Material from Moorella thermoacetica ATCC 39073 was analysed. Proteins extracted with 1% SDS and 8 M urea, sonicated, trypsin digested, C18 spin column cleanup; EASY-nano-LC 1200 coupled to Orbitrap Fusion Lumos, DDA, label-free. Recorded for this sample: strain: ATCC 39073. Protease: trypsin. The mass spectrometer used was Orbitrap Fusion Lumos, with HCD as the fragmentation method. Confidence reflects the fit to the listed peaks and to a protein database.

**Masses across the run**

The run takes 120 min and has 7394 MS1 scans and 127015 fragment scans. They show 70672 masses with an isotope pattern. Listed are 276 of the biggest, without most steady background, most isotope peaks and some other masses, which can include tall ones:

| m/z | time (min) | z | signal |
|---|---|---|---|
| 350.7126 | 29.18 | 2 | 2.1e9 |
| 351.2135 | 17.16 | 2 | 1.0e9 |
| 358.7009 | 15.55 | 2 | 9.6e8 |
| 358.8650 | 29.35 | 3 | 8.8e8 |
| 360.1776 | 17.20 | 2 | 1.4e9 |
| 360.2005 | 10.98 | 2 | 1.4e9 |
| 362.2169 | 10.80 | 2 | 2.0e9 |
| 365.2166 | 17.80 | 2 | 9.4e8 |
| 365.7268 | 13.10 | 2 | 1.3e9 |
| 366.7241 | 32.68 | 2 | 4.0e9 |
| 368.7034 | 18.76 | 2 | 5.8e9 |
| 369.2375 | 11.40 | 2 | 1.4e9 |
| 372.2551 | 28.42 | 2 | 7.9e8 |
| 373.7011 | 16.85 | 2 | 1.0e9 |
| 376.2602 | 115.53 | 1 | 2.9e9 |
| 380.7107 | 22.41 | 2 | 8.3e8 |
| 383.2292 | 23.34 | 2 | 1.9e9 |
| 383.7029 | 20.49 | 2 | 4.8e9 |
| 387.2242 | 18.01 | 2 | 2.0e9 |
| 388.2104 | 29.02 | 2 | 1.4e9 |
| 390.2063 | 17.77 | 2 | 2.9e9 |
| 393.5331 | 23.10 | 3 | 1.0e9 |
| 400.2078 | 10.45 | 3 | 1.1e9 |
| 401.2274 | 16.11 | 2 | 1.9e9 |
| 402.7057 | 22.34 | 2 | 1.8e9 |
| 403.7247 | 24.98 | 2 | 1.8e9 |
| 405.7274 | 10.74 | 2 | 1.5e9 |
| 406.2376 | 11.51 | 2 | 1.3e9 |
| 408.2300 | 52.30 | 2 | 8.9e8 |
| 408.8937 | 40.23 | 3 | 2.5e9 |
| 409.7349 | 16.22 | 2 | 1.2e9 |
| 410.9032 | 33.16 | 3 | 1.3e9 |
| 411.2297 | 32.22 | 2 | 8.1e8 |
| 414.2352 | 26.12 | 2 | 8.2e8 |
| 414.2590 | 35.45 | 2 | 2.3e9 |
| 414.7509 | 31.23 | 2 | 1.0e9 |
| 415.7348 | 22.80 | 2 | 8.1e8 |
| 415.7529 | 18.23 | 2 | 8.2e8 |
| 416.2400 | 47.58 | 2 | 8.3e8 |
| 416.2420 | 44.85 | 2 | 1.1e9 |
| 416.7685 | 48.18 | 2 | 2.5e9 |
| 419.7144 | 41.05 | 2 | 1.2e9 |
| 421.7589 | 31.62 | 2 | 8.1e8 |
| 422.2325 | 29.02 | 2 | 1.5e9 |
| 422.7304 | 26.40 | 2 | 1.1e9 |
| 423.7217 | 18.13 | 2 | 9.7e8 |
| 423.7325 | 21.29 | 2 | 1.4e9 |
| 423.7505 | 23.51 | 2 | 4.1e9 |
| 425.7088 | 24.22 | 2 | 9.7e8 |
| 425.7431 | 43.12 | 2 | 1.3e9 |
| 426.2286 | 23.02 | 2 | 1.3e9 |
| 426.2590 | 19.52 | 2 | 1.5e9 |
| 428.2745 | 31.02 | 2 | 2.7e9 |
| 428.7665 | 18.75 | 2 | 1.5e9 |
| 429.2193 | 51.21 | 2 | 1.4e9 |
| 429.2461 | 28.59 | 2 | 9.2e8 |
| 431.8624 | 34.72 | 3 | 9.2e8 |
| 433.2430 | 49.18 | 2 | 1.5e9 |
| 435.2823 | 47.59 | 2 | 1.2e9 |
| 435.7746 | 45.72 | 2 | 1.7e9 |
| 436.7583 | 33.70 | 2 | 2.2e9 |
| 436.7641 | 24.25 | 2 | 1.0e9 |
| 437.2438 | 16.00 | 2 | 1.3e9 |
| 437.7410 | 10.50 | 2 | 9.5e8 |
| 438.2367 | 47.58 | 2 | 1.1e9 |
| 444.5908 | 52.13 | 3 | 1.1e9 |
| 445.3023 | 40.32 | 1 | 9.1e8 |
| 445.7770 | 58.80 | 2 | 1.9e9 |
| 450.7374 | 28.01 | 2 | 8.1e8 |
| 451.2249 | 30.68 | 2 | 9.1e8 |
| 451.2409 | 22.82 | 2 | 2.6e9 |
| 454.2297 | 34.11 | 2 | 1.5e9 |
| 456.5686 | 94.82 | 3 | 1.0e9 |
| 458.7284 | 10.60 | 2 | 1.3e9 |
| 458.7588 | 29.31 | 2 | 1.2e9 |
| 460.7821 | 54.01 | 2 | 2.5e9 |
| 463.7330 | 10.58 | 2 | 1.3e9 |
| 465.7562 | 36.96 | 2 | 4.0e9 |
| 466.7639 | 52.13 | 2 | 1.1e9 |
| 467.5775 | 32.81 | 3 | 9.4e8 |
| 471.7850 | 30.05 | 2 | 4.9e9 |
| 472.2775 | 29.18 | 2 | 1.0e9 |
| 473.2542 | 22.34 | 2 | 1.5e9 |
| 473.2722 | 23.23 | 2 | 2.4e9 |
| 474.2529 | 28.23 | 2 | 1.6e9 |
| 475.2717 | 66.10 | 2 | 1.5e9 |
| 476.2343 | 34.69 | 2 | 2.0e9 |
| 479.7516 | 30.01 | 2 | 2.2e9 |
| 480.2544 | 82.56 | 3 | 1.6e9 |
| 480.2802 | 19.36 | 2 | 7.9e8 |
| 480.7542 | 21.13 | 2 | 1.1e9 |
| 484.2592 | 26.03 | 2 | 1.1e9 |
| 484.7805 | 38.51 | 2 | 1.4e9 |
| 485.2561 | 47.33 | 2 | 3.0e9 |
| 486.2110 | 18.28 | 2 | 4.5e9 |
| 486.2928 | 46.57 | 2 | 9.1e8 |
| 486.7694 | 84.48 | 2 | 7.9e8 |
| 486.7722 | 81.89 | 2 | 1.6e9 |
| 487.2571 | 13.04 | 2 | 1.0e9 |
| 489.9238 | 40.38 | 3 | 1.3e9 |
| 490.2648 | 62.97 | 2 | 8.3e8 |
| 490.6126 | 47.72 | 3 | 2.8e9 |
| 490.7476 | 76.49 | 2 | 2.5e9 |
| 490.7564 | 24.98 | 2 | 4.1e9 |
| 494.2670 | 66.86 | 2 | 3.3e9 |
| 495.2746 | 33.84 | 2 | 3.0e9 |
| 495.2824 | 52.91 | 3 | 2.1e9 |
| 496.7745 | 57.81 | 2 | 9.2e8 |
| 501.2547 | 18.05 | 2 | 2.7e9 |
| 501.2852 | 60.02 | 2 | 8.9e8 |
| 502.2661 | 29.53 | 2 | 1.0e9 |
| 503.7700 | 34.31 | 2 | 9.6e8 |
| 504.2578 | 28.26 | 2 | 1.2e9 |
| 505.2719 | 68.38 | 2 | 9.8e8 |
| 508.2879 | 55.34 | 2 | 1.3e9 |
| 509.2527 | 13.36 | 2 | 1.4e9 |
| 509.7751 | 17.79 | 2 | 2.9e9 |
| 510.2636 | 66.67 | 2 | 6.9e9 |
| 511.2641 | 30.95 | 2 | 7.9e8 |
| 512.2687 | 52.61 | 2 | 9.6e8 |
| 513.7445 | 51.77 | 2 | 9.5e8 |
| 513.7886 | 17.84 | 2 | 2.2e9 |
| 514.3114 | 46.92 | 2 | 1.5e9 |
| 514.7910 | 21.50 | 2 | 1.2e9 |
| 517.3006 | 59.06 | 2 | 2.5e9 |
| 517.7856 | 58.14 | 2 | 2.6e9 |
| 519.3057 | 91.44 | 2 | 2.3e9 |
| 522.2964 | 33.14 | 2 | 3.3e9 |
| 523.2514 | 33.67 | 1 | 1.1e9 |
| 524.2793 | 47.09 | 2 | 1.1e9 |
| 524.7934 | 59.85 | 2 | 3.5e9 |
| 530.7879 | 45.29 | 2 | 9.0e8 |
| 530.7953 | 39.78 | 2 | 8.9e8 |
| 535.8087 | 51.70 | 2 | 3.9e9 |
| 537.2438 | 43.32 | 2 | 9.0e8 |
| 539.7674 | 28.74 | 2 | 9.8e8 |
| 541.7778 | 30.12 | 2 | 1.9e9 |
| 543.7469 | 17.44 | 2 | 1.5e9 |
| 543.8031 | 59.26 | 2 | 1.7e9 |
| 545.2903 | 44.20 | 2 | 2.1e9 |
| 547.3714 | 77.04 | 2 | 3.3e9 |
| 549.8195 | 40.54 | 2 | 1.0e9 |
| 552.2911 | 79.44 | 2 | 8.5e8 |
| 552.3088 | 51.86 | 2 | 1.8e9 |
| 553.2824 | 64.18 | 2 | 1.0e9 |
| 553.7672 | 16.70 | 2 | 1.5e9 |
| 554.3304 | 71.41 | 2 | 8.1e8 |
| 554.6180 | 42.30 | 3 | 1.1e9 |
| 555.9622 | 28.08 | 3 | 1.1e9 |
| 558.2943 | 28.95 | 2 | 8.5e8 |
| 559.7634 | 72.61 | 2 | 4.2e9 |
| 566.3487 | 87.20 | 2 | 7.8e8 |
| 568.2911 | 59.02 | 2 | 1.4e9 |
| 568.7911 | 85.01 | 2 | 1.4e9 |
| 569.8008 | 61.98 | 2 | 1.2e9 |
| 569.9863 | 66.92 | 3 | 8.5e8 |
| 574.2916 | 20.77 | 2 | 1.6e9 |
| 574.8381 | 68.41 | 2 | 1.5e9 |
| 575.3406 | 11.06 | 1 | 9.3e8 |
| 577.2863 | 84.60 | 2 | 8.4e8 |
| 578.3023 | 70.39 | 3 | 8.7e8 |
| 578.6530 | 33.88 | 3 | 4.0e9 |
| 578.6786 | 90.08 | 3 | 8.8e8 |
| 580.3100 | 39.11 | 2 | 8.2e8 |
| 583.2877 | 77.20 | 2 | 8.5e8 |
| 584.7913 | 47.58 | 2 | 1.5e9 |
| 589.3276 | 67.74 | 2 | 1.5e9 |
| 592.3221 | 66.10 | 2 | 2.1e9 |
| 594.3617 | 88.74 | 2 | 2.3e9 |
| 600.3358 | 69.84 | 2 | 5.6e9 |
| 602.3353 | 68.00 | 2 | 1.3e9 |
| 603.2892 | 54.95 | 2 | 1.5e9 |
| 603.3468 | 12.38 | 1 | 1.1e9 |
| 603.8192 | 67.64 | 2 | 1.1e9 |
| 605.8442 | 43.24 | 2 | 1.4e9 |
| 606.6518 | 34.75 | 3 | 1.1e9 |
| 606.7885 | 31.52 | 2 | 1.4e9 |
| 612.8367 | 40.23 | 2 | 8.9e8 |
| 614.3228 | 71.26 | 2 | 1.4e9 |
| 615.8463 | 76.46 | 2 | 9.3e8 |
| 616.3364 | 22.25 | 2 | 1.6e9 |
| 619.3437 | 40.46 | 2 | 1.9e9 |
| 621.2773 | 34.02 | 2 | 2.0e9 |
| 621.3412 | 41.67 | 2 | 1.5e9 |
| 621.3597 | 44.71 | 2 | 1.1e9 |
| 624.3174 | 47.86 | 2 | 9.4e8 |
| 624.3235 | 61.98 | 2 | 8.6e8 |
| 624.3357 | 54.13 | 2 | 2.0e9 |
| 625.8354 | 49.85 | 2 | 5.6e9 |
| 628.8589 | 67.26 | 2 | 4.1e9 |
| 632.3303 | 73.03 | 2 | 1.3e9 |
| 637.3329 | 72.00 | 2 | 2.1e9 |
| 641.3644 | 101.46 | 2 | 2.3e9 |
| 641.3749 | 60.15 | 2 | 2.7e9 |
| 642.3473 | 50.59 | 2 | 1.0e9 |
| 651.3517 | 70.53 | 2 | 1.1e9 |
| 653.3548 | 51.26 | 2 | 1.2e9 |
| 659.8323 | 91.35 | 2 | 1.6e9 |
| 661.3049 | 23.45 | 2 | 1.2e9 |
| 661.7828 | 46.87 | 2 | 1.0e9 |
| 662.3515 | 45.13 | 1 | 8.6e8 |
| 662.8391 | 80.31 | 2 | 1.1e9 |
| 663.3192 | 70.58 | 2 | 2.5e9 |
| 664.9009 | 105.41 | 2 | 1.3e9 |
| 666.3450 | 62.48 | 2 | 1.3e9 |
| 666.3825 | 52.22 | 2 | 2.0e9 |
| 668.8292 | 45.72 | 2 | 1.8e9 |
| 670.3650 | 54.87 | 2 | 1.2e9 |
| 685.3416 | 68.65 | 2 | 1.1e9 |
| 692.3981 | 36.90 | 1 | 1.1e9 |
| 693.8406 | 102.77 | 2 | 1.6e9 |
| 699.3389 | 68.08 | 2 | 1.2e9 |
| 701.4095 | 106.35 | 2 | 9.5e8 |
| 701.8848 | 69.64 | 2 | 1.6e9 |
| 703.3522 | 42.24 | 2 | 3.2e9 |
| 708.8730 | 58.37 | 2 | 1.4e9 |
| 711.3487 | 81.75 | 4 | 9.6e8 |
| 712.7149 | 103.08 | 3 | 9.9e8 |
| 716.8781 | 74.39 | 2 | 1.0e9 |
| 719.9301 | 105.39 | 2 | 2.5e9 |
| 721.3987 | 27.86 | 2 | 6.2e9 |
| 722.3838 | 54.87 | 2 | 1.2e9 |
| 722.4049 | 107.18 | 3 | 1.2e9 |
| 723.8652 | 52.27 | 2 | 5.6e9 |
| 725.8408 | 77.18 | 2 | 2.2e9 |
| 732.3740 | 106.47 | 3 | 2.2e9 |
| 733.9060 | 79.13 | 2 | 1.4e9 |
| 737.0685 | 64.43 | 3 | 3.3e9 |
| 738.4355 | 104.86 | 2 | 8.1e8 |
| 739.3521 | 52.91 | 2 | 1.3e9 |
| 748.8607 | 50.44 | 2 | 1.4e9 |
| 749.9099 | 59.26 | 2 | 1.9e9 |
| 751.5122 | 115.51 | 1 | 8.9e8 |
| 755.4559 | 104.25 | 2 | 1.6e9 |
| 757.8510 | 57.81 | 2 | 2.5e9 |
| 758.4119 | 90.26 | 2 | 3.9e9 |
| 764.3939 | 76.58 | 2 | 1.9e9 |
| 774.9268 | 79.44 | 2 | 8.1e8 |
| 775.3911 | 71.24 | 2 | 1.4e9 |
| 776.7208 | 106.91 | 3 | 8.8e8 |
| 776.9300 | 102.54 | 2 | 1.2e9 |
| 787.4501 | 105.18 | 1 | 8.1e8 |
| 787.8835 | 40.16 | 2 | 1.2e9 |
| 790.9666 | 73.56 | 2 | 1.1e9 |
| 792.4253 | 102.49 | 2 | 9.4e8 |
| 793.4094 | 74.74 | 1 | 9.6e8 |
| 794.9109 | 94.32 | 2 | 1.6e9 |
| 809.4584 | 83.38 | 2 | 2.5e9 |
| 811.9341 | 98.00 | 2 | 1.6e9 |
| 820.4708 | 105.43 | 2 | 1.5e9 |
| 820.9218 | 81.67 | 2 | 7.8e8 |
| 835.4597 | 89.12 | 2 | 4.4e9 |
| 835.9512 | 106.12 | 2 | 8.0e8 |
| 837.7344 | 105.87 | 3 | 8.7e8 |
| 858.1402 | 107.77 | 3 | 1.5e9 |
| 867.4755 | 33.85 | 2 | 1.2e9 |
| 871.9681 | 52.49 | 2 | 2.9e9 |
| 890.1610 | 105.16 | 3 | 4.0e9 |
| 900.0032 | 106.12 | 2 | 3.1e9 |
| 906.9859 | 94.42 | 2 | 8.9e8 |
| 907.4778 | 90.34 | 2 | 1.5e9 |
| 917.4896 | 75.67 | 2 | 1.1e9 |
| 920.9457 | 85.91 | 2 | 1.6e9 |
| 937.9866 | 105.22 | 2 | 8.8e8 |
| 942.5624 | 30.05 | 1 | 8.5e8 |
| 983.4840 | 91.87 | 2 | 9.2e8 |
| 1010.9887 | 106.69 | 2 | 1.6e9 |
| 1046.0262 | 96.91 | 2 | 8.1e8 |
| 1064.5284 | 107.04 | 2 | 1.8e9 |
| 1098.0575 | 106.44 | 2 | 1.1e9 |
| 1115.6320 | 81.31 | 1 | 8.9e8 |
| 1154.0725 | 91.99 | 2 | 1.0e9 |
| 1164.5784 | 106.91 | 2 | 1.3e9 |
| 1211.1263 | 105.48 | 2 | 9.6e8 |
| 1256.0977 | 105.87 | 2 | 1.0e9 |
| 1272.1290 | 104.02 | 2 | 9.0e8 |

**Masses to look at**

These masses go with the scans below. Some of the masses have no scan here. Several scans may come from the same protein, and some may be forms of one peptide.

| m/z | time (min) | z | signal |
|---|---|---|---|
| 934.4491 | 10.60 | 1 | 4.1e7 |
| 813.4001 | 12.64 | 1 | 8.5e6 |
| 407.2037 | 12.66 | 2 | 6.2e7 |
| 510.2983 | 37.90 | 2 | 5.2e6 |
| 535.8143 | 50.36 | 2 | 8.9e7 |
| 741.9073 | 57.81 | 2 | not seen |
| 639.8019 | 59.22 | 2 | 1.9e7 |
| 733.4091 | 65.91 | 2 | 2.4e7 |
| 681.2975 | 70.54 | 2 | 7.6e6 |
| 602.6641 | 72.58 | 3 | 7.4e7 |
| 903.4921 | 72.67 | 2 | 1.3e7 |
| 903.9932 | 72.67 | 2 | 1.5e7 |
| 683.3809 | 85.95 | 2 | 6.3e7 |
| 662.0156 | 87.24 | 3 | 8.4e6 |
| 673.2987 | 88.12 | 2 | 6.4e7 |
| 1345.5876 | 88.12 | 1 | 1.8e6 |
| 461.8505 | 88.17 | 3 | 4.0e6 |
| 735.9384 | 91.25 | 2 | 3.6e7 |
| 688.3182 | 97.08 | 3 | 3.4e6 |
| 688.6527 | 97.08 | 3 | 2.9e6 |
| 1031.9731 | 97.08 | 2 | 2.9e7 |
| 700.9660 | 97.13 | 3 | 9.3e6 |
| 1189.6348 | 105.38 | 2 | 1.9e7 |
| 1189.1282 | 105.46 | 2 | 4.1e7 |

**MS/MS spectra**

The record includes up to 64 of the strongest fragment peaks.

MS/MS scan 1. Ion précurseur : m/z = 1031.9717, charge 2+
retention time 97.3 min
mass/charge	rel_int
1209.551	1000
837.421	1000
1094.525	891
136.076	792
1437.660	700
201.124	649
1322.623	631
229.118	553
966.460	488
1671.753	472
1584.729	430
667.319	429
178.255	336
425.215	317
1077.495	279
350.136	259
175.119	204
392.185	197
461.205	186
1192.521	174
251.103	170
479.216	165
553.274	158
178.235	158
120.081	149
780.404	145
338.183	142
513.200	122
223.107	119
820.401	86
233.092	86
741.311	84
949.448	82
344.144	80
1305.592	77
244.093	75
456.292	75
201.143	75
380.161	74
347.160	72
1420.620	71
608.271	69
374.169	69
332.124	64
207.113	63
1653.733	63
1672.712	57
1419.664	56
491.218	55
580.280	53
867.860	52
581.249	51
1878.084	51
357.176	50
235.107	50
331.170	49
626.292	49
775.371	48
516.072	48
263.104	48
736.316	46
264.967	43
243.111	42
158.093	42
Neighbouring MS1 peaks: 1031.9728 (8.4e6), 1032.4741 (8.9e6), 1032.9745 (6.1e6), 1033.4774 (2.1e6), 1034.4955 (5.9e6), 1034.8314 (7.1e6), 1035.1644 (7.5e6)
What it could be:
1. DLYSFDLDQEGLNQSYR [firm]
Fragment annotation: y1+ (175.119) | y2+ (338.183) | y3+ (425.215) | y4+ (553.274) | y5+ (667.319) | y6+ (780.404) | y7+ (837.421) | y8+ (966.460) | y9+ (1094.525) | y10+ (1209.551) | y11+ (1322.623) | y12+ (1437.660) | y13+ (1584.729) | y14+ (1671.753) | b2+ (229.118) | b3+ (392.185) | b4+ (479.216) | b6+ (741.311) | y1-NH3+ (158.093) | y7-NH3+ (820.401) | y8-NH3+ (949.448) | y9-NH3+ (1077.495) | y10-NH3+ (1192.521) | y12-H2O+ (1419.664) | y12-NH3+ (1420.620) | y14-H2O+ (1653.733) | b3-H2O+ (374.169) | b4-H2O+ (461.205) | b5-H2O+ (608.271) | a2+ (201.124) | int SF-CO (207.113) | int YS-CO (223.107) | int YS-H2O (233.092) | int SF (235.107) | int NQ (243.111) | int DQ (244.093) | int YS (251.103) | int FD (263.104) | int SFD-H2O (332.124) | int DLD (344.144) | int SFD (350.136) | int LDQ (357.176) | int YSFD (513.200) | imm F (120.081) | imm Y (136.076)

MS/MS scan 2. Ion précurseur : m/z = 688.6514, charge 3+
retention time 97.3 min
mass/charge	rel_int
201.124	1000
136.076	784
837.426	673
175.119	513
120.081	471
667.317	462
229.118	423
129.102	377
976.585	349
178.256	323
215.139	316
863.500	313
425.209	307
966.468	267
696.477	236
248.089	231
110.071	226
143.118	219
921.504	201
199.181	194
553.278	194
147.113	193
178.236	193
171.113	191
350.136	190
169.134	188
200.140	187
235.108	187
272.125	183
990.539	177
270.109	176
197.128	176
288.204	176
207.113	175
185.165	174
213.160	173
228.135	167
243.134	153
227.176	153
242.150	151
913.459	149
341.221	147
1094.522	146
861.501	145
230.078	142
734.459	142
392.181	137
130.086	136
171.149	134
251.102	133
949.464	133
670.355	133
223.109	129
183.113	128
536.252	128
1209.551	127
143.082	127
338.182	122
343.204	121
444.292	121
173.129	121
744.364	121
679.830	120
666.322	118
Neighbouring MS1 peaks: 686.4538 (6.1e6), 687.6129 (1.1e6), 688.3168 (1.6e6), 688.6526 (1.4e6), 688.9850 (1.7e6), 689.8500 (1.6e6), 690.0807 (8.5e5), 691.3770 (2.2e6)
What it could be:
1. DLYSFDLDQEGLNQSYR at M+1 [firm]
Fragment annotation: y1+ (175.119) | y2+ (338.182) | y3+ (425.209) | y4+ (553.278) | y5+ (667.317) | y7+ (837.426) | y8+ (966.468) | y9+ (1094.522) | y10+ (1209.551) | b2+ (229.118) | b3+ (392.181) | y4-NH3+ (536.252) | a2+ (201.124) | int SFD (350.136) | imm F (120.081) | imm Y (136.076)

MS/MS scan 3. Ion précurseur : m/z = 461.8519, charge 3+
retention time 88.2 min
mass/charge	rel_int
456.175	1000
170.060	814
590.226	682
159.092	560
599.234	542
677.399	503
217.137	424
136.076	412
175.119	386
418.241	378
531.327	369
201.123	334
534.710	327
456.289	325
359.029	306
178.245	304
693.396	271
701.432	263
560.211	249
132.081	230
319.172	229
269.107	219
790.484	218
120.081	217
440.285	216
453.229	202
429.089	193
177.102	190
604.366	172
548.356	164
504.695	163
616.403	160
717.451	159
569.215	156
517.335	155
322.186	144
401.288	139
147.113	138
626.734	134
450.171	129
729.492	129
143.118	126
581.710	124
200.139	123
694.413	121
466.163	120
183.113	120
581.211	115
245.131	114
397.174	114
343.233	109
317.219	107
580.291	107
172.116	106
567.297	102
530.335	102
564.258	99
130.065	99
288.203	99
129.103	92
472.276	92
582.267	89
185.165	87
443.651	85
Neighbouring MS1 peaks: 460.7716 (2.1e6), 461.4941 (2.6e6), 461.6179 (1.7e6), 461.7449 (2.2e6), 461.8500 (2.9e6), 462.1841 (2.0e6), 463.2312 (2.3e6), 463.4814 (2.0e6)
What it could be:
1. WEVYGEEMFR + a calcium ion in place of two protons (+37.947 Da) (site open) [good]
Fragment annotation: y1+ (175.119) | y2+ (322.186) | y3+ (453.229) | y4+ (582.267) | y8++ (534.710) | y9++ (599.234) | y4-H2O+ (564.258) | y9-H2O++ (590.226) | p-NH3+++ (456.175) | imm F (120.081) | imm Y (136.076) | imm W (159.092)

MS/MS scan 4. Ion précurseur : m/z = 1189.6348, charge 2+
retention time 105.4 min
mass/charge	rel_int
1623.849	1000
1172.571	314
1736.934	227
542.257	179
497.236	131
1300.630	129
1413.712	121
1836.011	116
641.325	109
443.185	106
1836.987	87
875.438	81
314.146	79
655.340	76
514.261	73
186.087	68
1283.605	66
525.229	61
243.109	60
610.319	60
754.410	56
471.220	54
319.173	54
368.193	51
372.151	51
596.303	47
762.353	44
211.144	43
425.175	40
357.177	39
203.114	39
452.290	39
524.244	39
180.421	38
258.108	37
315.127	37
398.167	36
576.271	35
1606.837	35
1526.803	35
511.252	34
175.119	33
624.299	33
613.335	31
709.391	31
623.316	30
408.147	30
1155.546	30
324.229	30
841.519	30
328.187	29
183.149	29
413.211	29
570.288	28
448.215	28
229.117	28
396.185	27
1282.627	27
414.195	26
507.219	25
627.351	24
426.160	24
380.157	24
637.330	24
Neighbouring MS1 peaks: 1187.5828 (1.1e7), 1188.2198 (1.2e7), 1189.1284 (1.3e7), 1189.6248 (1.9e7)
What it could be:
1. AGGQEVVLPIIQPAELWQESGR at M+1 [firm]
Fragment annotation: y1+ (175.119) | y3+ (319.173) | y4+ (448.215) | y5+ (576.271) | y6+ (762.353) | y7+ (875.438) | y10+ (1172.571) | y11+ (1300.630) | y12+ (1413.712) | y13+ (1526.803) | y14+ (1623.849) | y15+ (1736.934) | y16+ (1836.011) | b3+ (186.087) | b4+ (314.146) | b5+ (443.185) | b6+ (542.257) | b7+ (641.325) | b8+ (754.410) | y10-NH3+ (1155.546) | y11-H2O+ (1282.627) | y11-NH3+ (1283.605) | y14-NH3+ (1606.837) | b5-H2O+ (425.175) | b5-NH3+ (426.160) | b6-H2O+ (524.244) | b6-NH3+ (525.229) | b7-H2O+ (623.316) | b7-NH3+ (624.299) | a6+ (514.261) | a7+ (613.335) | int LP-CO (183.149) | int LP (211.144) | int EV (229.117) | int GGQ (243.109) | int QE (258.108) | int LPI (324.229) | int EVV (328.187) | int QEV (357.177) | int GGQE (372.151) | int GQEV (414.195) | int PIIQ (452.290)

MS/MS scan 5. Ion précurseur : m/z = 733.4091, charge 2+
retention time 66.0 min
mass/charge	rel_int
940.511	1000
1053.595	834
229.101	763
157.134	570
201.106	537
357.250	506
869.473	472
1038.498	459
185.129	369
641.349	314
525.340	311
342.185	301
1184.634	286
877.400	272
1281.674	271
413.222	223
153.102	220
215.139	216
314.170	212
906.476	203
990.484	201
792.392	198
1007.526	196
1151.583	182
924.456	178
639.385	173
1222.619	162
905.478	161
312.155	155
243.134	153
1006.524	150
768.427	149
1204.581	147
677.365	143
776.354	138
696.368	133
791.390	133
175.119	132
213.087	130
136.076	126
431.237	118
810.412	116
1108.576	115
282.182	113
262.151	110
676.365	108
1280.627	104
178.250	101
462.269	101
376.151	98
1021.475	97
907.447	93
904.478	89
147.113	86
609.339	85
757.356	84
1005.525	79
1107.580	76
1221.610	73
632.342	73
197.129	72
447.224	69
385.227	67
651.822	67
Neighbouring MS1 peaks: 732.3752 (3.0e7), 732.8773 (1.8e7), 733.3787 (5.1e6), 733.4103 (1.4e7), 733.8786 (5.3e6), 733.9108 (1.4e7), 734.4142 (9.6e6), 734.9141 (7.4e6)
What it could be:
1. ALPMIATENPAPLK [firm]
Fragment annotation: y1+ (147.113) | y3+ (357.250) | y5+ (525.340) | y6+ (639.385) | y7+ (768.427) | y8+ (869.473) | y9+ (940.511) | y10+ (1053.595) | y11+ (1184.634) | y12++ (641.349) | b2+ (185.129) | b3+ (282.182) | b4+ (413.222) | y12-H2O++ (632.342) | b9-NH3+ (924.456) | a2+ (157.134) | a4+ (385.227) | int PM-CO (201.106) | int PM (229.101) | int LPM (342.185)
Likely interfering peptide: ALEINNNSFSISR, 2+, precursor 732.88. Ions: y1+ (175.119) | y2+ (262.151) | b3+ (314.170) | y4+ (462.269) | y5+ (609.339) | y6+ (696.368) | y7+ (810.412) | y9+ (1038.498) | y10+ (1151.583) | y11+ (1280.627)

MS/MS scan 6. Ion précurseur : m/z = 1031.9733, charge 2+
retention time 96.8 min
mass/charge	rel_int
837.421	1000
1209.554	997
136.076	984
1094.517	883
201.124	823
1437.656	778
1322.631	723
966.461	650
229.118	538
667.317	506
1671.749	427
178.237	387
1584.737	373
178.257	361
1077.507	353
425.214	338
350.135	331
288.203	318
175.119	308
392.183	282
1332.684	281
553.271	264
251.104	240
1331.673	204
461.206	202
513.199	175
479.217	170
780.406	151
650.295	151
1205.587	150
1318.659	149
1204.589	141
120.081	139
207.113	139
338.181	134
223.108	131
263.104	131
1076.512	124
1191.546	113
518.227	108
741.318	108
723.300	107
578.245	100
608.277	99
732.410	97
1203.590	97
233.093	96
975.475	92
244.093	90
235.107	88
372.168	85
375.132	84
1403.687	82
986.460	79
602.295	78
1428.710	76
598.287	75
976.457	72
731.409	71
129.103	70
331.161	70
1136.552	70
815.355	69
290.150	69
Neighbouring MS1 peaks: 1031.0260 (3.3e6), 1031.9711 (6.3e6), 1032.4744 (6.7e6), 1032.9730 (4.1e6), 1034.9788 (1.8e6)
The same precursor as scan 1. The peaks in common include scan 1's y7+, y8+, y9+, y10+, y11+, y12+, y13+ and y14+.
What it could be:
1. DLYSFDLDQEGLNQSYR [firm]
Fragment annotation: y1+ (175.119) | y2+ (338.181) | y3+ (425.214) | y4+ (553.271) | y5+ (667.317) | y6+ (780.406) | y7+ (837.421) | y8+ (966.461) | y9+ (1094.517) | y10+ (1209.554) | y11+ (1322.631) | y12+ (1437.656) | y13+ (1584.737) | y14+ (1671.749) | b2+ (229.118) | b3+ (392.183) | b4+ (479.217) | b6+ (741.318) | y5-NH3+ (650.295) | y9-H2O+ (1076.512) | y9-NH3+ (1077.507) | y10-H2O+ (1191.546) | b4-H2O+ (461.206) | b5-H2O+ (608.277) | b6-H2O+ (723.300) | a2+ (201.124) | int SF-CO (207.113) | int YS-CO (223.108) | int YS-H2O (233.093) | int SF (235.107) | int DQ (244.093) | int YS (251.104) | int FD (263.104) | int SFD (350.135) | int YSFD (513.199) | imm F (120.081) | imm Y (136.076)

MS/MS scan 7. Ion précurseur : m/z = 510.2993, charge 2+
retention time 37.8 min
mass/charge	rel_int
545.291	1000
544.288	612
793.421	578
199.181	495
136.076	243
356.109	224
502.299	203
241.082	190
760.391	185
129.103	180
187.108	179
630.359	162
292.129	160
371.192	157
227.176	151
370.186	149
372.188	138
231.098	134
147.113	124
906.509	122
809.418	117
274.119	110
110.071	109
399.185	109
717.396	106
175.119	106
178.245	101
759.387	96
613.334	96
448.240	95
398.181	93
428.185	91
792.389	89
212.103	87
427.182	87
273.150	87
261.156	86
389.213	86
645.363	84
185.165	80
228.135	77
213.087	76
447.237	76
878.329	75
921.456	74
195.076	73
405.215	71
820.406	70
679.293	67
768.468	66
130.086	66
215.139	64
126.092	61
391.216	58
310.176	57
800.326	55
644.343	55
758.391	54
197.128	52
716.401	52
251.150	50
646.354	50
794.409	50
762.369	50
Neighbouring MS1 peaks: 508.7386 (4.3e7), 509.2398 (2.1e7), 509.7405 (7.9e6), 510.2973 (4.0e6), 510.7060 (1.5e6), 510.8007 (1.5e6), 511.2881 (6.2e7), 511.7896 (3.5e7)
What it could be:
1. LLYQIQNK [firm]
Fragment annotation: y1+ (147.113) | y2+ (261.156) | y3+ (389.213) | y4+ (502.299) | y5+ (630.359) | y6+ (793.421) | y7+ (906.509) | b2+ (227.176) | y1-H2O+ (129.103) | y1-NH3+ (130.086) | y3-NH3+ (372.188) | y5-NH3+ (613.334) | a2+ (199.181) | int LYQ (405.215) | imm Y (136.076)

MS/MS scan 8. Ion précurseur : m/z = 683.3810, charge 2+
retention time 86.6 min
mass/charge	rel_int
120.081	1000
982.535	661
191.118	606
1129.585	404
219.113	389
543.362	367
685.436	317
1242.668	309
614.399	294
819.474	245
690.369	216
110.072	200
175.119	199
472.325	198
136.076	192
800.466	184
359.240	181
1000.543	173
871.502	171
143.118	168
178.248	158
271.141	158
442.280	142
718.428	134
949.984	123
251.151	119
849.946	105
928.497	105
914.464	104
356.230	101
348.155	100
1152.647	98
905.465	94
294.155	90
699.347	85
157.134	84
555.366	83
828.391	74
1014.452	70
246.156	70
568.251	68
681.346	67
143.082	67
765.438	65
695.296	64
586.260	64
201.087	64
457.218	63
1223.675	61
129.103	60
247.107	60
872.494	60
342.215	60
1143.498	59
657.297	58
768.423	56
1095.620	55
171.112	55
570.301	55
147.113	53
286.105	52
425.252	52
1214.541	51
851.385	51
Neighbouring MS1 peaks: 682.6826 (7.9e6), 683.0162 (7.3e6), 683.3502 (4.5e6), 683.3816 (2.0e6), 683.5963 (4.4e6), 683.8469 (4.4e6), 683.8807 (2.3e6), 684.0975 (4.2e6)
What it could be:
1. AAAGIYTYLPLGR [firm]
Fragment annotation: y1+ (175.119) | y4+ (442.280) | y5+ (555.366) | y6+ (718.428) | y7+ (819.474) | y8+ (982.535) | y9+ (1095.620) | y10+ (1152.647) | y11+ (1223.675) | b2+ (143.082) | b4+ (271.141) | y4-NH3+ (425.252) | imm Y (136.076)
Likely interfering peptide: FAEYGVHLEEADAAAILAR, 3+, precursor 682.68. Ions: b2+ (219.113) | y2+ (246.156) | b3+ (348.155) | y3+ (359.240) | y4+ (472.325) | y5+ (543.362) | y6+ (614.399) | y7+ (685.436) | y8+ (800.466) | y9+ (871.502) | y10+ (1000.543) | y11+ (1129.585) | y12+ (1242.668)

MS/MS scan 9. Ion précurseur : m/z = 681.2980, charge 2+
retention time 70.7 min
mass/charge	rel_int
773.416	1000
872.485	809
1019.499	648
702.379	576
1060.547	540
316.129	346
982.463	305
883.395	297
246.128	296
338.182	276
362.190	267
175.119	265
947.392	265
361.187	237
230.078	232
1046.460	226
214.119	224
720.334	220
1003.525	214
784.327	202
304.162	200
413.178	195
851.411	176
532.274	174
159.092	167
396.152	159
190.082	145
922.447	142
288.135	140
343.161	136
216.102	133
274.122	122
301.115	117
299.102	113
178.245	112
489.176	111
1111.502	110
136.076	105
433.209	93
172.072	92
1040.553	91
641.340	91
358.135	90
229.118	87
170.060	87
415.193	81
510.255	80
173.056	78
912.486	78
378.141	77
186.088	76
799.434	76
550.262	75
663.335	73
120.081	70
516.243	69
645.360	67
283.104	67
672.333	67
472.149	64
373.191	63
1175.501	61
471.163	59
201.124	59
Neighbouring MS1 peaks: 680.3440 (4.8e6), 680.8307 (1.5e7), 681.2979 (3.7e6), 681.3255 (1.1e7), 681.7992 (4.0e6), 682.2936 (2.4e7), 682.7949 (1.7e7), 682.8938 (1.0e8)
What it could be:
1. WEVYGEEM[+15.9949]FR [firm]
Fragment annotation: y1+ (175.119) | y6+ (784.327) | y7+ (947.392) | y8+ (1046.460) | y9+ (1175.501) | b2+ (316.129) | b3+ (415.193) | y6-CH4SO+ (720.334) | y7-CH4SO+ (883.395) | y8-CH4SO+ (982.463) | y9-CH4SO+ (1111.502) | a2+ (288.135) | imm F (120.081) | imm Y (136.076) | imm W (159.092)
Likely interfering peptide: DGQGMVAGIVEER, 2+, precursor 680.83. Ions: b2+ (173.056) | b3+ (301.115) | y2+ (304.162) | b4+ (358.135) | b5+ (489.176) | y4+ (532.274) | y5+ (645.360) | y6+ (702.379) | y7+ (773.416) | y8+ (872.485) | y9+ (1003.525) | y10+ (1060.547)

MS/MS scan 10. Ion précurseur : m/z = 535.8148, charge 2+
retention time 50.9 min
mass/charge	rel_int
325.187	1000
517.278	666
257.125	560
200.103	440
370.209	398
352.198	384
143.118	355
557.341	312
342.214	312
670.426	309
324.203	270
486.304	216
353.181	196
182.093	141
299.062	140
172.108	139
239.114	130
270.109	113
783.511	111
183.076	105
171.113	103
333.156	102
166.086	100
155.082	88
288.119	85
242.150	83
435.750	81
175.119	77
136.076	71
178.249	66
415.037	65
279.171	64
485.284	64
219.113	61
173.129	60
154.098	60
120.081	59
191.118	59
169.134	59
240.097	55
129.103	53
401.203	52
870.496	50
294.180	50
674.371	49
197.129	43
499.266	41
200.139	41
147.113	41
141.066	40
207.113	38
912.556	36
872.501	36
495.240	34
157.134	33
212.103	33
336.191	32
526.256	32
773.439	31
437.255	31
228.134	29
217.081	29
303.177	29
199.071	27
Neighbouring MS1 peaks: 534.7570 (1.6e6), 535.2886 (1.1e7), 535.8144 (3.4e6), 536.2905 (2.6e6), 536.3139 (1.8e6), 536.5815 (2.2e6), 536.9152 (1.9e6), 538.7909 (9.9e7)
What it could be:
1. ASELLAPTLR [firm]
Fragment annotation: y1+ (175.119) | y4+ (486.304) | y5+ (557.341) | y5++ (279.171) | y6+ (670.426) | y7+ (783.511) | y8+ (912.556) | b3+ (288.119) | b4+ (401.203) | b2-H2O+ (141.066) | b3-H2O+ (270.109)

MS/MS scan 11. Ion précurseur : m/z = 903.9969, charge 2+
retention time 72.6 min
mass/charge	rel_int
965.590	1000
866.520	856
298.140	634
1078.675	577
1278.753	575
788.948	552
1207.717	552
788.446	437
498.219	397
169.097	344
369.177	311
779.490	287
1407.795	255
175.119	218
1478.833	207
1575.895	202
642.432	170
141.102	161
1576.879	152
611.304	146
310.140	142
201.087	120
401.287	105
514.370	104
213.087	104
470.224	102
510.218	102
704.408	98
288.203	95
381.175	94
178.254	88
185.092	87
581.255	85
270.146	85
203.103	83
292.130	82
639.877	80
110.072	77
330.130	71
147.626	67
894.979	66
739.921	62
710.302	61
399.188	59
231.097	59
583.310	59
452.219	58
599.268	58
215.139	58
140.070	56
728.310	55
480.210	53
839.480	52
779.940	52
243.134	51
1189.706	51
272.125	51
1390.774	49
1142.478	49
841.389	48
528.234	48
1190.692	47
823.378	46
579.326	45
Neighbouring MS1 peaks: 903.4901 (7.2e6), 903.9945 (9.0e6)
What it could be:
1. ETPAEAEIVSHQLLLR at M+1 [firm]
Fragment annotation: y1+ (175.119) | y2+ (288.203) | y3+ (401.287) | y4+ (514.370) | y5+ (642.432) | y6+ (779.490) | y7+ (866.520) | y8+ (965.590) | y9+ (1078.675) | y10+ (1207.717) | y11+ (1278.753) | y11++ (639.877) | y12+ (1407.795) | y12++ (704.408) | y13+ (1478.833) | y13++ (739.921) | y14+ (1575.895) | y14++ (788.446) | b2+ (231.097) | b4+ (399.188) | b5+ (528.234) | b6+ (599.268) | b7+ (728.310) | b8+ (841.389) | y10-H2O+ (1189.706) | y10-NH3+ (1190.692) | y12-NH3+ (1390.774) | y14-NH3++ (779.940) | b2-H2O+ (213.087) | b3-H2O+ (310.140) | b4-H2O+ (381.175) | b5-H2O+ (510.218) | b6-H2O+ (581.255) | b7-H2O+ (710.302) | b8-H2O+ (823.378) | a2+ (203.103) | p-NH3++ (894.979) | int PA-CO (141.102) | int PA (169.097) | int AE (201.087) | int EI-CO (215.139) | int EI (243.134) | int TPA (270.146) | int AEA (272.125) | int PAE (298.140) | int EAE (330.130) | int PAEA (369.177) | int PAEAE (498.219) | int PAEAEI (611.304) | imm H (110.072) | y14++ M+1 (788.948)

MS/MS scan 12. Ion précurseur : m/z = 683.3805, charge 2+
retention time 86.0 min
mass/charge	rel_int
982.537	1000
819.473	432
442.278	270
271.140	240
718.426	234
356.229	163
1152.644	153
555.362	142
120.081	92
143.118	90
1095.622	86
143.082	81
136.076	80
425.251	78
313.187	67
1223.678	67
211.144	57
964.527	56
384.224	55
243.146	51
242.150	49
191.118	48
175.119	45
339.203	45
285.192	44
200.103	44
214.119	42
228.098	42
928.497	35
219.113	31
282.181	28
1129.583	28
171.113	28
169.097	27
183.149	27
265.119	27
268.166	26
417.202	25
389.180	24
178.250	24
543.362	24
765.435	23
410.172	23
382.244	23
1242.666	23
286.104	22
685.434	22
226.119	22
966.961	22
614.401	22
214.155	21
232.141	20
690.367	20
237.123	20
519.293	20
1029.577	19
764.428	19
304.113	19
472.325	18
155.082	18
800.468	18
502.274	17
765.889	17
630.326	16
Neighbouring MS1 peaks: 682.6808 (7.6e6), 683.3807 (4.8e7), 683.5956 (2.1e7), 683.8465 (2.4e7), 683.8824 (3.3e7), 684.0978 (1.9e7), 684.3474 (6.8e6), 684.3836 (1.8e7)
Same precursor as scan 8. Recurring here: that scan's y4+, y5+, y6+, y7+, y8+, y9+, y10+ and y11+.
What it could be:
1. AAAGIYTYLPLGR [firm]
Fragment annotation: y1+ (175.119) | y2+ (232.141) | y4+ (442.278) | y5+ (555.362) | y6+ (718.426) | y7+ (819.473) | y8+ (982.537) | y9+ (1095.622) | y10+ (1152.644) | y11+ (1223.678) | b2+ (143.082) | b3+ (214.119) | b4+ (271.140) | b5+ (384.224) | y4-NH3+ (425.251) | y8-H2O+ (964.527) | b7-H2O+ (630.326) | a4+ (243.146) | a5+ (356.229) | int GI-CO (143.118) | int GI (171.113) | int LP-CO (183.149) | int AAG (200.103) | int LP (211.144) | int YT-CO (237.123) | int AGI (242.150) | int YT (265.119) | int PLG (268.166) | int AAGI (313.187) | imm Y (136.076)
Likely interfering peptide: FAEYGVHLEEADAAAILAR, 3+, precursor 682.68. Ions: b2+ (219.113) | y4+ (472.325) | y5+ (543.362) | y6+ (614.401) | y7+ (685.434) | y8+ (800.468) | y11+ (1129.583) | y12+ (1242.666)

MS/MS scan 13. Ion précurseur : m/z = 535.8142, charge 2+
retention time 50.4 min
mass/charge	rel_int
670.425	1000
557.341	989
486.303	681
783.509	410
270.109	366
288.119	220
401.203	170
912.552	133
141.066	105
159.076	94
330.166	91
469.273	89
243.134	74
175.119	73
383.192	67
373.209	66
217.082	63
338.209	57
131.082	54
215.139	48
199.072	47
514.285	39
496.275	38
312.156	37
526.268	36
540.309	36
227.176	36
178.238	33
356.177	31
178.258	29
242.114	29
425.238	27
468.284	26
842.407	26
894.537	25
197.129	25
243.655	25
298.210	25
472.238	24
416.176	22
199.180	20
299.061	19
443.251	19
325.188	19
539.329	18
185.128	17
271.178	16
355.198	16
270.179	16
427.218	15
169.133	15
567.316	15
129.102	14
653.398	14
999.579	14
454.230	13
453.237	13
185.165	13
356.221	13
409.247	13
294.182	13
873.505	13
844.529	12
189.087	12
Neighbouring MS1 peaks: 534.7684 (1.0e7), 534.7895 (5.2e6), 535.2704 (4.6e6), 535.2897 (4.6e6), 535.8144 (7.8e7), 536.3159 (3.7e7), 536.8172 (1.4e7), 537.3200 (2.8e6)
Same precursor as scan 10 and at about the same time. Recurring here: scan 10's b3+, b4+, y1+, y4+, y5+, y6+, y7+ and y8+.
What it could be:
1. ASELLAPTLR [firm]
Fragment annotation: y1+ (175.119) | y4+ (486.303) | y5+ (557.341) | y6+ (670.425) | y7+ (783.509) | y8+ (912.552) | y9+ (999.579) | b2+ (159.076) | b3+ (288.119) | b4+ (401.203) | b5+ (514.285) | y2-NH3+ (271.178) | y4-NH3+ (469.273) | y5-H2O+ (539.329) | y5-NH3+ (540.309) | y6-NH3+ (653.398) | y8-H2O+ (894.537) | b2-H2O+ (141.066) | b3-H2O+ (270.109) | b4-H2O+ (383.192) | b5-H2O+ (496.275) | b6-H2O+ (567.316) | a2+ (131.082) | a4+ (373.209) | int LA (185.128) | int SE-CO (189.087) | int TL-H2O (197.129) | int SE-H2O (199.072) | int LL-CO (199.180) | int TL (215.139) | int SE (217.082) | int LL (227.176) | int EL (243.134) | int LLA (298.210) | int SEL-H2O (312.156) | int SEL (330.166) | int ELL-H2O (338.209) | int ELL (356.221) | int SELL (443.251)

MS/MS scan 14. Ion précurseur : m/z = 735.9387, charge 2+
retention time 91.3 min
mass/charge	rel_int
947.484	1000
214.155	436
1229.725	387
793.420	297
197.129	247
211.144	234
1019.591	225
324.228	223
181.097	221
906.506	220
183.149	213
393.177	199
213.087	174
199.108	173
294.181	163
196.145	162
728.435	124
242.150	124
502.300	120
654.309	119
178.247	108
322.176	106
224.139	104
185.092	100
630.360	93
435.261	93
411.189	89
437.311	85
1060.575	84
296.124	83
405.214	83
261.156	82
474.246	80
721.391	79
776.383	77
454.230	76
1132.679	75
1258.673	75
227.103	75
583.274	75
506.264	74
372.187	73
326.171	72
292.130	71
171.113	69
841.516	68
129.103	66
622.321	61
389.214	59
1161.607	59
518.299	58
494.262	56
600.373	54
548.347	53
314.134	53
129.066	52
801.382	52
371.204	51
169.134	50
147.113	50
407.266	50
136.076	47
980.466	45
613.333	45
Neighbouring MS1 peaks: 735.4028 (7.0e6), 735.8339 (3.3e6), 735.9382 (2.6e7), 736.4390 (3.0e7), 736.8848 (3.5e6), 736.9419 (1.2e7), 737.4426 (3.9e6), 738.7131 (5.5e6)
Compared with scan 7, this peptide measures about 451.28 Da heavier. Shared peaks include scan 7's y1+, y2+, y3+, y4+, y5+, y6+ and y7+.
What it could be:
1. QLPLLLYQIQNK [firm]
Fragment annotation: y1+ (147.113) | y2+ (261.156) | y3+ (389.214) | y4+ (502.300) | y5+ (630.360) | y6+ (793.420) | y7+ (906.506) | y8+ (1019.591) | y9+ (1132.679) | y10+ (1229.725) | b2+ (242.150) | b7+ (841.516) | y1-H2O+ (129.103) | y3-H2O+ (371.204) | y3-NH3+ (372.187) | y5-NH3+ (613.333) | b2-H2O+ (224.139) | b3-NH3+ (322.176) | b4-NH3+ (435.261) | b5-NH3+ (548.347) | a2+ (214.155) | int LPL (324.228) | int LYQ (405.214) | int LPLL (437.311) | int LLYQ (518.299) | int PLLLY (600.373) | int PLLLYQ (728.435) | imm Y (136.076)

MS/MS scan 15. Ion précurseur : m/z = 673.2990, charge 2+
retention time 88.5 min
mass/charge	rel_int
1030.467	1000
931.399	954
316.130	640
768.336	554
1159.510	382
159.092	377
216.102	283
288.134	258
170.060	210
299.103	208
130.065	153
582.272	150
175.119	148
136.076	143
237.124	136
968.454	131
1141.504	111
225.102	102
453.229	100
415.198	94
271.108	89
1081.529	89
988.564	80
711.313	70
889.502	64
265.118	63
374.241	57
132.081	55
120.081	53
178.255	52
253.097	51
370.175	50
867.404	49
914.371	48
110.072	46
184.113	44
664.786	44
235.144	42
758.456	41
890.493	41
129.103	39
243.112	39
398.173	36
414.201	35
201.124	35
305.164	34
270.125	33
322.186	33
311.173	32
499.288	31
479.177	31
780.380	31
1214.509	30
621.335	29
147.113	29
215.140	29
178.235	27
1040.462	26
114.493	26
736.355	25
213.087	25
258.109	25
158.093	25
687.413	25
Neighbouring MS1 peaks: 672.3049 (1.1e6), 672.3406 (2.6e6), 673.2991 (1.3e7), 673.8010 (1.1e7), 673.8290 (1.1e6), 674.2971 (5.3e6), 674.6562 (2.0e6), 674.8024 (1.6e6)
Compared with scan 9, the neutral mass is about 16.00 Da lighter. Recurring here: scan 9's b2+, b3+ and y1+. Moved by the same mass: that scan's y6+ to 768.336, y7+ to 931.399, y8+ to 1030.467, y9+ to 1159.510.
What it could be:
1. WEVYGEEMFR [firm]
Fragment annotation: y1+ (175.119) | y2+ (322.186) | y3+ (453.229) | y4+ (582.272) | y5+ (711.313) | y6+ (768.336) | y7+ (931.399) | y8+ (1030.467) | y9+ (1159.510) | b2+ (316.130) | b3+ (415.198) | y1-NH3+ (158.093) | y2-NH3+ (305.164) | y7-NH3+ (914.371) | y9-H2O+ (1141.504) | a2+ (288.134) | p-NH3++ (664.786) | int YGEE (479.177) | imm F (120.081) | imm Y (136.076) | imm W (159.092)

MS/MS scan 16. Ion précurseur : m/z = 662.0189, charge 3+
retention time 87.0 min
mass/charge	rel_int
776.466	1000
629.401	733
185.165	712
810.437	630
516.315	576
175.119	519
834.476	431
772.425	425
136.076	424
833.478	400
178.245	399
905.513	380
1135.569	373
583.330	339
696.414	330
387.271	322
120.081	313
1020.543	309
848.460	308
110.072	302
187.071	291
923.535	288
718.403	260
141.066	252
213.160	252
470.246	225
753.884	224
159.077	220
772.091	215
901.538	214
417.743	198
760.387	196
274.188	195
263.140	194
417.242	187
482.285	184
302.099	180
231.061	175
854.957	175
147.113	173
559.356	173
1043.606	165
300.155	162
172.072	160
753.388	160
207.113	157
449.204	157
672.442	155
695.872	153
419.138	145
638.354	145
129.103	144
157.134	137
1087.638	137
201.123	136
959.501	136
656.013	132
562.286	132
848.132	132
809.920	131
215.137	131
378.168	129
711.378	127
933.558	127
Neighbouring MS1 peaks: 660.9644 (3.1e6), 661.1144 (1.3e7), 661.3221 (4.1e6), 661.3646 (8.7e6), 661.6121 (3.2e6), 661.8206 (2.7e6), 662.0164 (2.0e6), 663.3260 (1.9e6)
What it could be:
1. QFC[+57.0215]LGPTHEEIITALVR [firm]
Fragment annotation: y1+ (175.119) | y2+ (274.188) | y3+ (387.271) | y5+ (559.356) | y6+ (672.442) | y9+ (1043.606) | y13++ (718.403) | y15++ (854.957) | b3-NH3+ (419.138) | p-H2O+++ (656.013) | imm H (110.072) | imm F (120.081)
Likely interfering peptide: ADDDEFLEIVR, 2+, precursor 661.32. Ions: b2+ (187.071) | b3+ (302.099) | y4+ (516.315) | y5+ (629.401) | y6+ (776.466) | y7+ (905.513) | y8+ (1020.543) | y9+ (1135.569)

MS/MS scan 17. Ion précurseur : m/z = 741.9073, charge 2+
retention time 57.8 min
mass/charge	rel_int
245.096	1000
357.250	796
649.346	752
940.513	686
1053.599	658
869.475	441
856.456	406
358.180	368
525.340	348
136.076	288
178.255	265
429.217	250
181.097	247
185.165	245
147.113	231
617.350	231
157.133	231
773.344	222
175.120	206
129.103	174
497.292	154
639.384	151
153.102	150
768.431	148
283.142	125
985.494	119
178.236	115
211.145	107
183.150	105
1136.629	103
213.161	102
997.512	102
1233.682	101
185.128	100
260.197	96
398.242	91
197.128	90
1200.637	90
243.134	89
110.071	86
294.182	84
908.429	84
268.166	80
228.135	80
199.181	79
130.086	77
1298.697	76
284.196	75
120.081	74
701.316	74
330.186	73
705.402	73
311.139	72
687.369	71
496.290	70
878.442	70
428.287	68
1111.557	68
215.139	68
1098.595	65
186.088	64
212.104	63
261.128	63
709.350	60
What it could be:
1. ALPM[+15.9949]IATENPAPLK at M+1 [firm]
Fragment annotation: y1+ (147.113) | y2+ (260.197) | y3+ (357.250) | y4+ (428.287) | y5+ (525.340) | y6+ (639.384) | y7+ (768.431) | y8+ (869.475) | y9+ (940.513) | y10+ (1053.599) | y11+ (1200.637) | y12++ (649.346) | b2+ (185.128) | b4+ (429.217) | y1-H2O+ (129.103) | y1-NH3+ (130.086) | y11-CH4SO+ (1136.629) | y12-CH4SO+ (1233.682) | y12-CH4SO++ (617.350) | a2+ (157.133) | int LP-CO (183.150) | int LP (211.145) | int NP (212.104) | int PM[+15.9949] (245.096) | int M[+15.9949]I (261.128) | int NPA (283.142) | int LPM[+15.9949] (358.180)

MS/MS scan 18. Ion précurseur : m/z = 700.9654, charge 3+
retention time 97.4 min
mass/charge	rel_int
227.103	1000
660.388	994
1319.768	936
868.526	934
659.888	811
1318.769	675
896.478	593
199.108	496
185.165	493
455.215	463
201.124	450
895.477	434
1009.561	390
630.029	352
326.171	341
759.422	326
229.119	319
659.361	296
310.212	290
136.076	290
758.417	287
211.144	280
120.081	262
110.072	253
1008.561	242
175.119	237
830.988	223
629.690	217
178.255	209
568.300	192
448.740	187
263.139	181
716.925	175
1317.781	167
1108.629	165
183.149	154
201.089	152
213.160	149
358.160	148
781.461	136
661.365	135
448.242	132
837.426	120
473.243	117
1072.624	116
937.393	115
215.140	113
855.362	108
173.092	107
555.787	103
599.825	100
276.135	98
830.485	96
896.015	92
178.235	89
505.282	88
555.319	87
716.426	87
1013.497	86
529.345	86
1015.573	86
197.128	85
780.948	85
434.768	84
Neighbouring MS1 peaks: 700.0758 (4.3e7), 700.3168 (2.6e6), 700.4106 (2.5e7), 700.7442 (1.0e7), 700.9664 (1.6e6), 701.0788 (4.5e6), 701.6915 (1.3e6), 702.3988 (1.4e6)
What it could be:
1. DLYSFDLDQEGLNQSYR + a calcium ion in place of two protons (+37.947 Da) (site open) [speculative]
Fragment annotation: y1+ (175.119) | y7+ (837.426) | y14++ (855.362) | b2+ (229.119) | a2+ (201.124) | imm F (120.081) | imm Y (136.076)

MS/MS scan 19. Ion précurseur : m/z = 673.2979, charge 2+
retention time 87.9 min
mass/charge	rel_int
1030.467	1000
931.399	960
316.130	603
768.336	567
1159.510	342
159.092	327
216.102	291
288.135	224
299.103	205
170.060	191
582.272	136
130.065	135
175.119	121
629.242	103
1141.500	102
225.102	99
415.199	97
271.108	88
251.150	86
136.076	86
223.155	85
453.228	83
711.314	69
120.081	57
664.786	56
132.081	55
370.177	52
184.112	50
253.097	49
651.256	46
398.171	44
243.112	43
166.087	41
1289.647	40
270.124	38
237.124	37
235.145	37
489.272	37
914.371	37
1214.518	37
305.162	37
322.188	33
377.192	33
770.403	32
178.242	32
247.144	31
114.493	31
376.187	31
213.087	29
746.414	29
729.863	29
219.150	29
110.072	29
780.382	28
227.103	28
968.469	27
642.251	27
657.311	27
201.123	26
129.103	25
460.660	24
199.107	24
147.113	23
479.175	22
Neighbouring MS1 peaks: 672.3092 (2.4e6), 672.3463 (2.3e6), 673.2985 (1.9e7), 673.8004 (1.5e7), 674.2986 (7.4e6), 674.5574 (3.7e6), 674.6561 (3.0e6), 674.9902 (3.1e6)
Same precursor as scan 15. Shared peaks include scan 15's y2+, y3+, y4+, y5+, y6+, y7+, y8+ and y9+.
What it could be:
1. WEVYGEEMFR [firm]
Fragment annotation: y1+ (175.119) | y2+ (322.188) | y3+ (453.228) | y4+ (582.272) | y5+ (711.314) | y6+ (768.336) | y7+ (931.399) | y8+ (1030.467) | y9+ (1159.510) | b2+ (316.130) | b3+ (415.199) | y2-NH3+ (305.162) | y7-NH3+ (914.371) | y9-H2O+ (1141.500) | a2+ (288.135) | p-NH3++ (664.786) | int YGEE (479.175) | imm F (120.081) | imm Y (136.076) | imm W (159.092)

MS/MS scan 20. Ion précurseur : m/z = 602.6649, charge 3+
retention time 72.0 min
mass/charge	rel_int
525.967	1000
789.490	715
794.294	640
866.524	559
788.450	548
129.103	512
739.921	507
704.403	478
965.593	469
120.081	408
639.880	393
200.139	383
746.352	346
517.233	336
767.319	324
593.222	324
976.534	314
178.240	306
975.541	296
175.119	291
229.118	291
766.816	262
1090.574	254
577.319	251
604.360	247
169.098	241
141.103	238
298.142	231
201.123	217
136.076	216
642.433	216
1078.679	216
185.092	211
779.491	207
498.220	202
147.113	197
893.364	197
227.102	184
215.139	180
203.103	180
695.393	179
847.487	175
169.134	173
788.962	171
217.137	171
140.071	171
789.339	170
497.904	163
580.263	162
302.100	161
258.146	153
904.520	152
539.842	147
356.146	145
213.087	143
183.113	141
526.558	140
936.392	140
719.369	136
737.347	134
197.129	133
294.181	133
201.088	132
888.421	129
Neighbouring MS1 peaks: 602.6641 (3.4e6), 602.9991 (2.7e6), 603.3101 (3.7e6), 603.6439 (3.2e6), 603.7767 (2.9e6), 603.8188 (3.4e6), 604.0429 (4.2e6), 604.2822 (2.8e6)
What it could be:
1. ETPAEAEIVSHQLLLR [firm]
Fragment annotation: y1+ (175.119) | y5+ (642.433) | y6+ (779.491) | y7+ (866.524) | y8+ (965.593) | y9+ (1078.679) | y9++ (539.842) | y10++ (604.360) | y11++ (639.880) | y12++ (704.403) | y13++ (739.921) | y14++ (788.450) | y14+++ (525.967) | y12-H2O++ (695.393) | b2-H2O+ (213.087) | a2+ (203.103) | int PAE (298.142) | int PAEAE (498.220)

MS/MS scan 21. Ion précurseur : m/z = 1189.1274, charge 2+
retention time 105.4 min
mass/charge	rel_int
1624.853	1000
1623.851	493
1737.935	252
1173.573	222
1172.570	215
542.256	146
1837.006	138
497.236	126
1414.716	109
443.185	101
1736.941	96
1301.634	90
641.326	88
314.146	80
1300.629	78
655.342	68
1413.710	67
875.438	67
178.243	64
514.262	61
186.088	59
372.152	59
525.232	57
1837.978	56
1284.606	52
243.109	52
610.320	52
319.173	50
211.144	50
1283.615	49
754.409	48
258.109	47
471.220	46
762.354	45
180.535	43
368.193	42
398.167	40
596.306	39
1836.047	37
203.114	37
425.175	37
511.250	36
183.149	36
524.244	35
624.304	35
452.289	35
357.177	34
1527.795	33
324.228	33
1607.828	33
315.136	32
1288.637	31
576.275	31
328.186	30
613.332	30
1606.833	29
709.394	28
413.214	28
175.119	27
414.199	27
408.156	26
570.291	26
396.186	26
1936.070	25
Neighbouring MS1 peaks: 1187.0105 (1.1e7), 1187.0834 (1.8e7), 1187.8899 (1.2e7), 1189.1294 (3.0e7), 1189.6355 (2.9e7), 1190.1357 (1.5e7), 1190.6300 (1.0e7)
What it could be:
1. AGGQEVVLPIIQPAELWQESGR [firm]
Fragment annotation: y1+ (175.119) | y3+ (319.173) | y5+ (576.275) | y6+ (762.354) | y7+ (875.438) | y10+ (1172.570) | y11+ (1300.629) | y12+ (1413.710) | y14+ (1623.851) | y15+ (1736.941) | b3+ (186.088) | b4+ (314.146) | b5+ (443.185) | b6+ (542.256) | b7+ (641.326) | b8+ (754.409) | y14-NH3+ (1606.833) | b5-H2O+ (425.175) | b6-H2O+ (524.244) | b6-NH3+ (525.232) | b7-NH3+ (624.304) | a6+ (514.262) | a7+ (613.332) | int GGQ (243.109) | int LPI (324.228) | int EVV (328.186) | int QEV (357.177) | int GGQE (372.152) | int GQEV (414.199) | int PIIQ (452.289) | y10+ M+1 (1173.573) | y11+ M+1 (1301.634) | y12+ M+1 (1414.716) | y14-NH3+ M+1 (1607.828)

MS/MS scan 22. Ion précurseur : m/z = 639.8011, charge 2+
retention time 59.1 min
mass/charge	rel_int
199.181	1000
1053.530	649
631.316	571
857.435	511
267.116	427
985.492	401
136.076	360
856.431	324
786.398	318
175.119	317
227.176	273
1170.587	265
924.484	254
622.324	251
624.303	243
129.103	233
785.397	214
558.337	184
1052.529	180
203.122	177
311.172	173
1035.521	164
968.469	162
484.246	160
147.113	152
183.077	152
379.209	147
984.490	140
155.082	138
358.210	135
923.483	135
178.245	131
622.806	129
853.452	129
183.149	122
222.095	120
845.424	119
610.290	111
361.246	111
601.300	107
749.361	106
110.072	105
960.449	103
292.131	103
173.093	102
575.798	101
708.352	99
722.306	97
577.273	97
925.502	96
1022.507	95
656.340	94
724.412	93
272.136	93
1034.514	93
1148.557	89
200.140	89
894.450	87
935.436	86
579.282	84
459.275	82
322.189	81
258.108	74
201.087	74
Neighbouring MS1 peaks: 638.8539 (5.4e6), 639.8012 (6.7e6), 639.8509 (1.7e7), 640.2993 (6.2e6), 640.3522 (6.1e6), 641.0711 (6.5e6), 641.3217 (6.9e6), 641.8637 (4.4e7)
What it could be:
1. MYQAYSNVFR [firm]
Fragment annotation: y1+ (175.119) | y2+ (322.189) | y5+ (622.324) | y6+ (785.397) | y7+ (856.431) | y8+ (984.490) | a2+ (267.116) | imm Y (136.076)

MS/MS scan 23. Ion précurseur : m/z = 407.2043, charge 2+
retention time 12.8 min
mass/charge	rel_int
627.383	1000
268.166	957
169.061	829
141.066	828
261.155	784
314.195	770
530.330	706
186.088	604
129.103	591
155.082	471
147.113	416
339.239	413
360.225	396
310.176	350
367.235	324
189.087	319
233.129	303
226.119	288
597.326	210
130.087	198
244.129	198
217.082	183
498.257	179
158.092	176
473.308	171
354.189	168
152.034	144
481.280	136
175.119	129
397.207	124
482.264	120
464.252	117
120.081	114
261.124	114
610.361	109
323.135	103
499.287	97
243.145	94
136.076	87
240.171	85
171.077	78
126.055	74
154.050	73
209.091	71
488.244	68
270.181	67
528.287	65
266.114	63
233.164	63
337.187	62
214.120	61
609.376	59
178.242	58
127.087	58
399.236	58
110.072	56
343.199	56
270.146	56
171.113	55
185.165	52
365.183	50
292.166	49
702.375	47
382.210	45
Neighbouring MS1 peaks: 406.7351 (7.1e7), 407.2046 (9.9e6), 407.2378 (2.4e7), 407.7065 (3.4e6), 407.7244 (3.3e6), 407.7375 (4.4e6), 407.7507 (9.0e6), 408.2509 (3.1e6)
What it could be:
1. SEVTSYK [good]
Fragment annotation: y1+ (147.113) | y2+ (310.176) | y3+ (397.207) | y4+ (498.257) | y5+ (597.326) | b2+ (217.082) | y1-H2O+ (129.103) | y1-NH3+ (130.087) | y2-H2O+ (292.166) | a2+ (189.087) | imm Y (136.076)

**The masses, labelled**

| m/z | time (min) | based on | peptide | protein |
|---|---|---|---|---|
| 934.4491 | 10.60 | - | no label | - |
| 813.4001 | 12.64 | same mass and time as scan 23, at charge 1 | SEVTSYK | proS |
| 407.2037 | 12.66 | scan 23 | SEVTSYK | proS |
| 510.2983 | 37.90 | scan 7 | LLYQIQNK | proS |
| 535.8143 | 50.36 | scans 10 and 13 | ASELLAPTLR | proS |
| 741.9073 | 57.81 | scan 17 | ALPM[+15.9949]IATENPAPLK at M+1 | proS |
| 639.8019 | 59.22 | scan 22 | MYQAYSNVFR | proS |
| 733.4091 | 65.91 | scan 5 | ALPMIATENPAPLK | proS |
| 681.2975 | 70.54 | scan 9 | WEVYGEEM[+15.9949]FR | proS |
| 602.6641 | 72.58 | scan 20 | ETPAEAEIVSHQLLLR | proS |
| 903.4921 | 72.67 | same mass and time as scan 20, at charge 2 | ETPAEAEIVSHQLLLR | proS |
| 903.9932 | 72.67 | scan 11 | ETPAEAEIVSHQLLLR at M+1 | proS |
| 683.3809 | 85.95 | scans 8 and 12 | AAAGIYTYLPLGR | proS |
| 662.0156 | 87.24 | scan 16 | QFC[+57.0215]LGPTHEEIITALVR | proS |
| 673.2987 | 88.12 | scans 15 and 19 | WEVYGEEMFR | proS |
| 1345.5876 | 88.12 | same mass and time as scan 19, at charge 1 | WEVYGEEMFR | proS |
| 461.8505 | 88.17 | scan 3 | WEVYGEEMFR with a calcium ion in place of two protons (+37.947 Da) (unlocalised) | proS |
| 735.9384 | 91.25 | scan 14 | QLPLLLYQIQNK | proS |
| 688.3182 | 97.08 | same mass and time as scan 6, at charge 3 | DLYSFDLDQEGLNQSYR | proS |
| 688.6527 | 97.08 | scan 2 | DLYSFDLDQEGLNQSYR at M+1 | proS |
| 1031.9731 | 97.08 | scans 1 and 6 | DLYSFDLDQEGLNQSYR | proS |
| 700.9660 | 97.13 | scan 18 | DLYSFDLDQEGLNQSYR plus a calcium ion in place of two protons (+37.947 Da), site not determined (only a guess) | proS, if the peptide is right |
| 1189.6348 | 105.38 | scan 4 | AGGQEVVLPIIQPAELWQESGR at M+1 | proS |
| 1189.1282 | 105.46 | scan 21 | AGGQEVVLPIIQPAELWQESGR | proS |

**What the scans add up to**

- Scans 1, 2, 3, 4, 5, 6, 7, 8, 9, 10, 11, 12, 13, 14, 15, 16, 17, 19, 20, 21, 22 and 23: 12 peptides of Proline--tRNA ligase (proS, Q2RJN1). These scans cover residues 3-28, 35-47, 64-95, 103-138, 159-175, 177-186 and 240-253 of its 573 residues. Scan 18 may belong here too.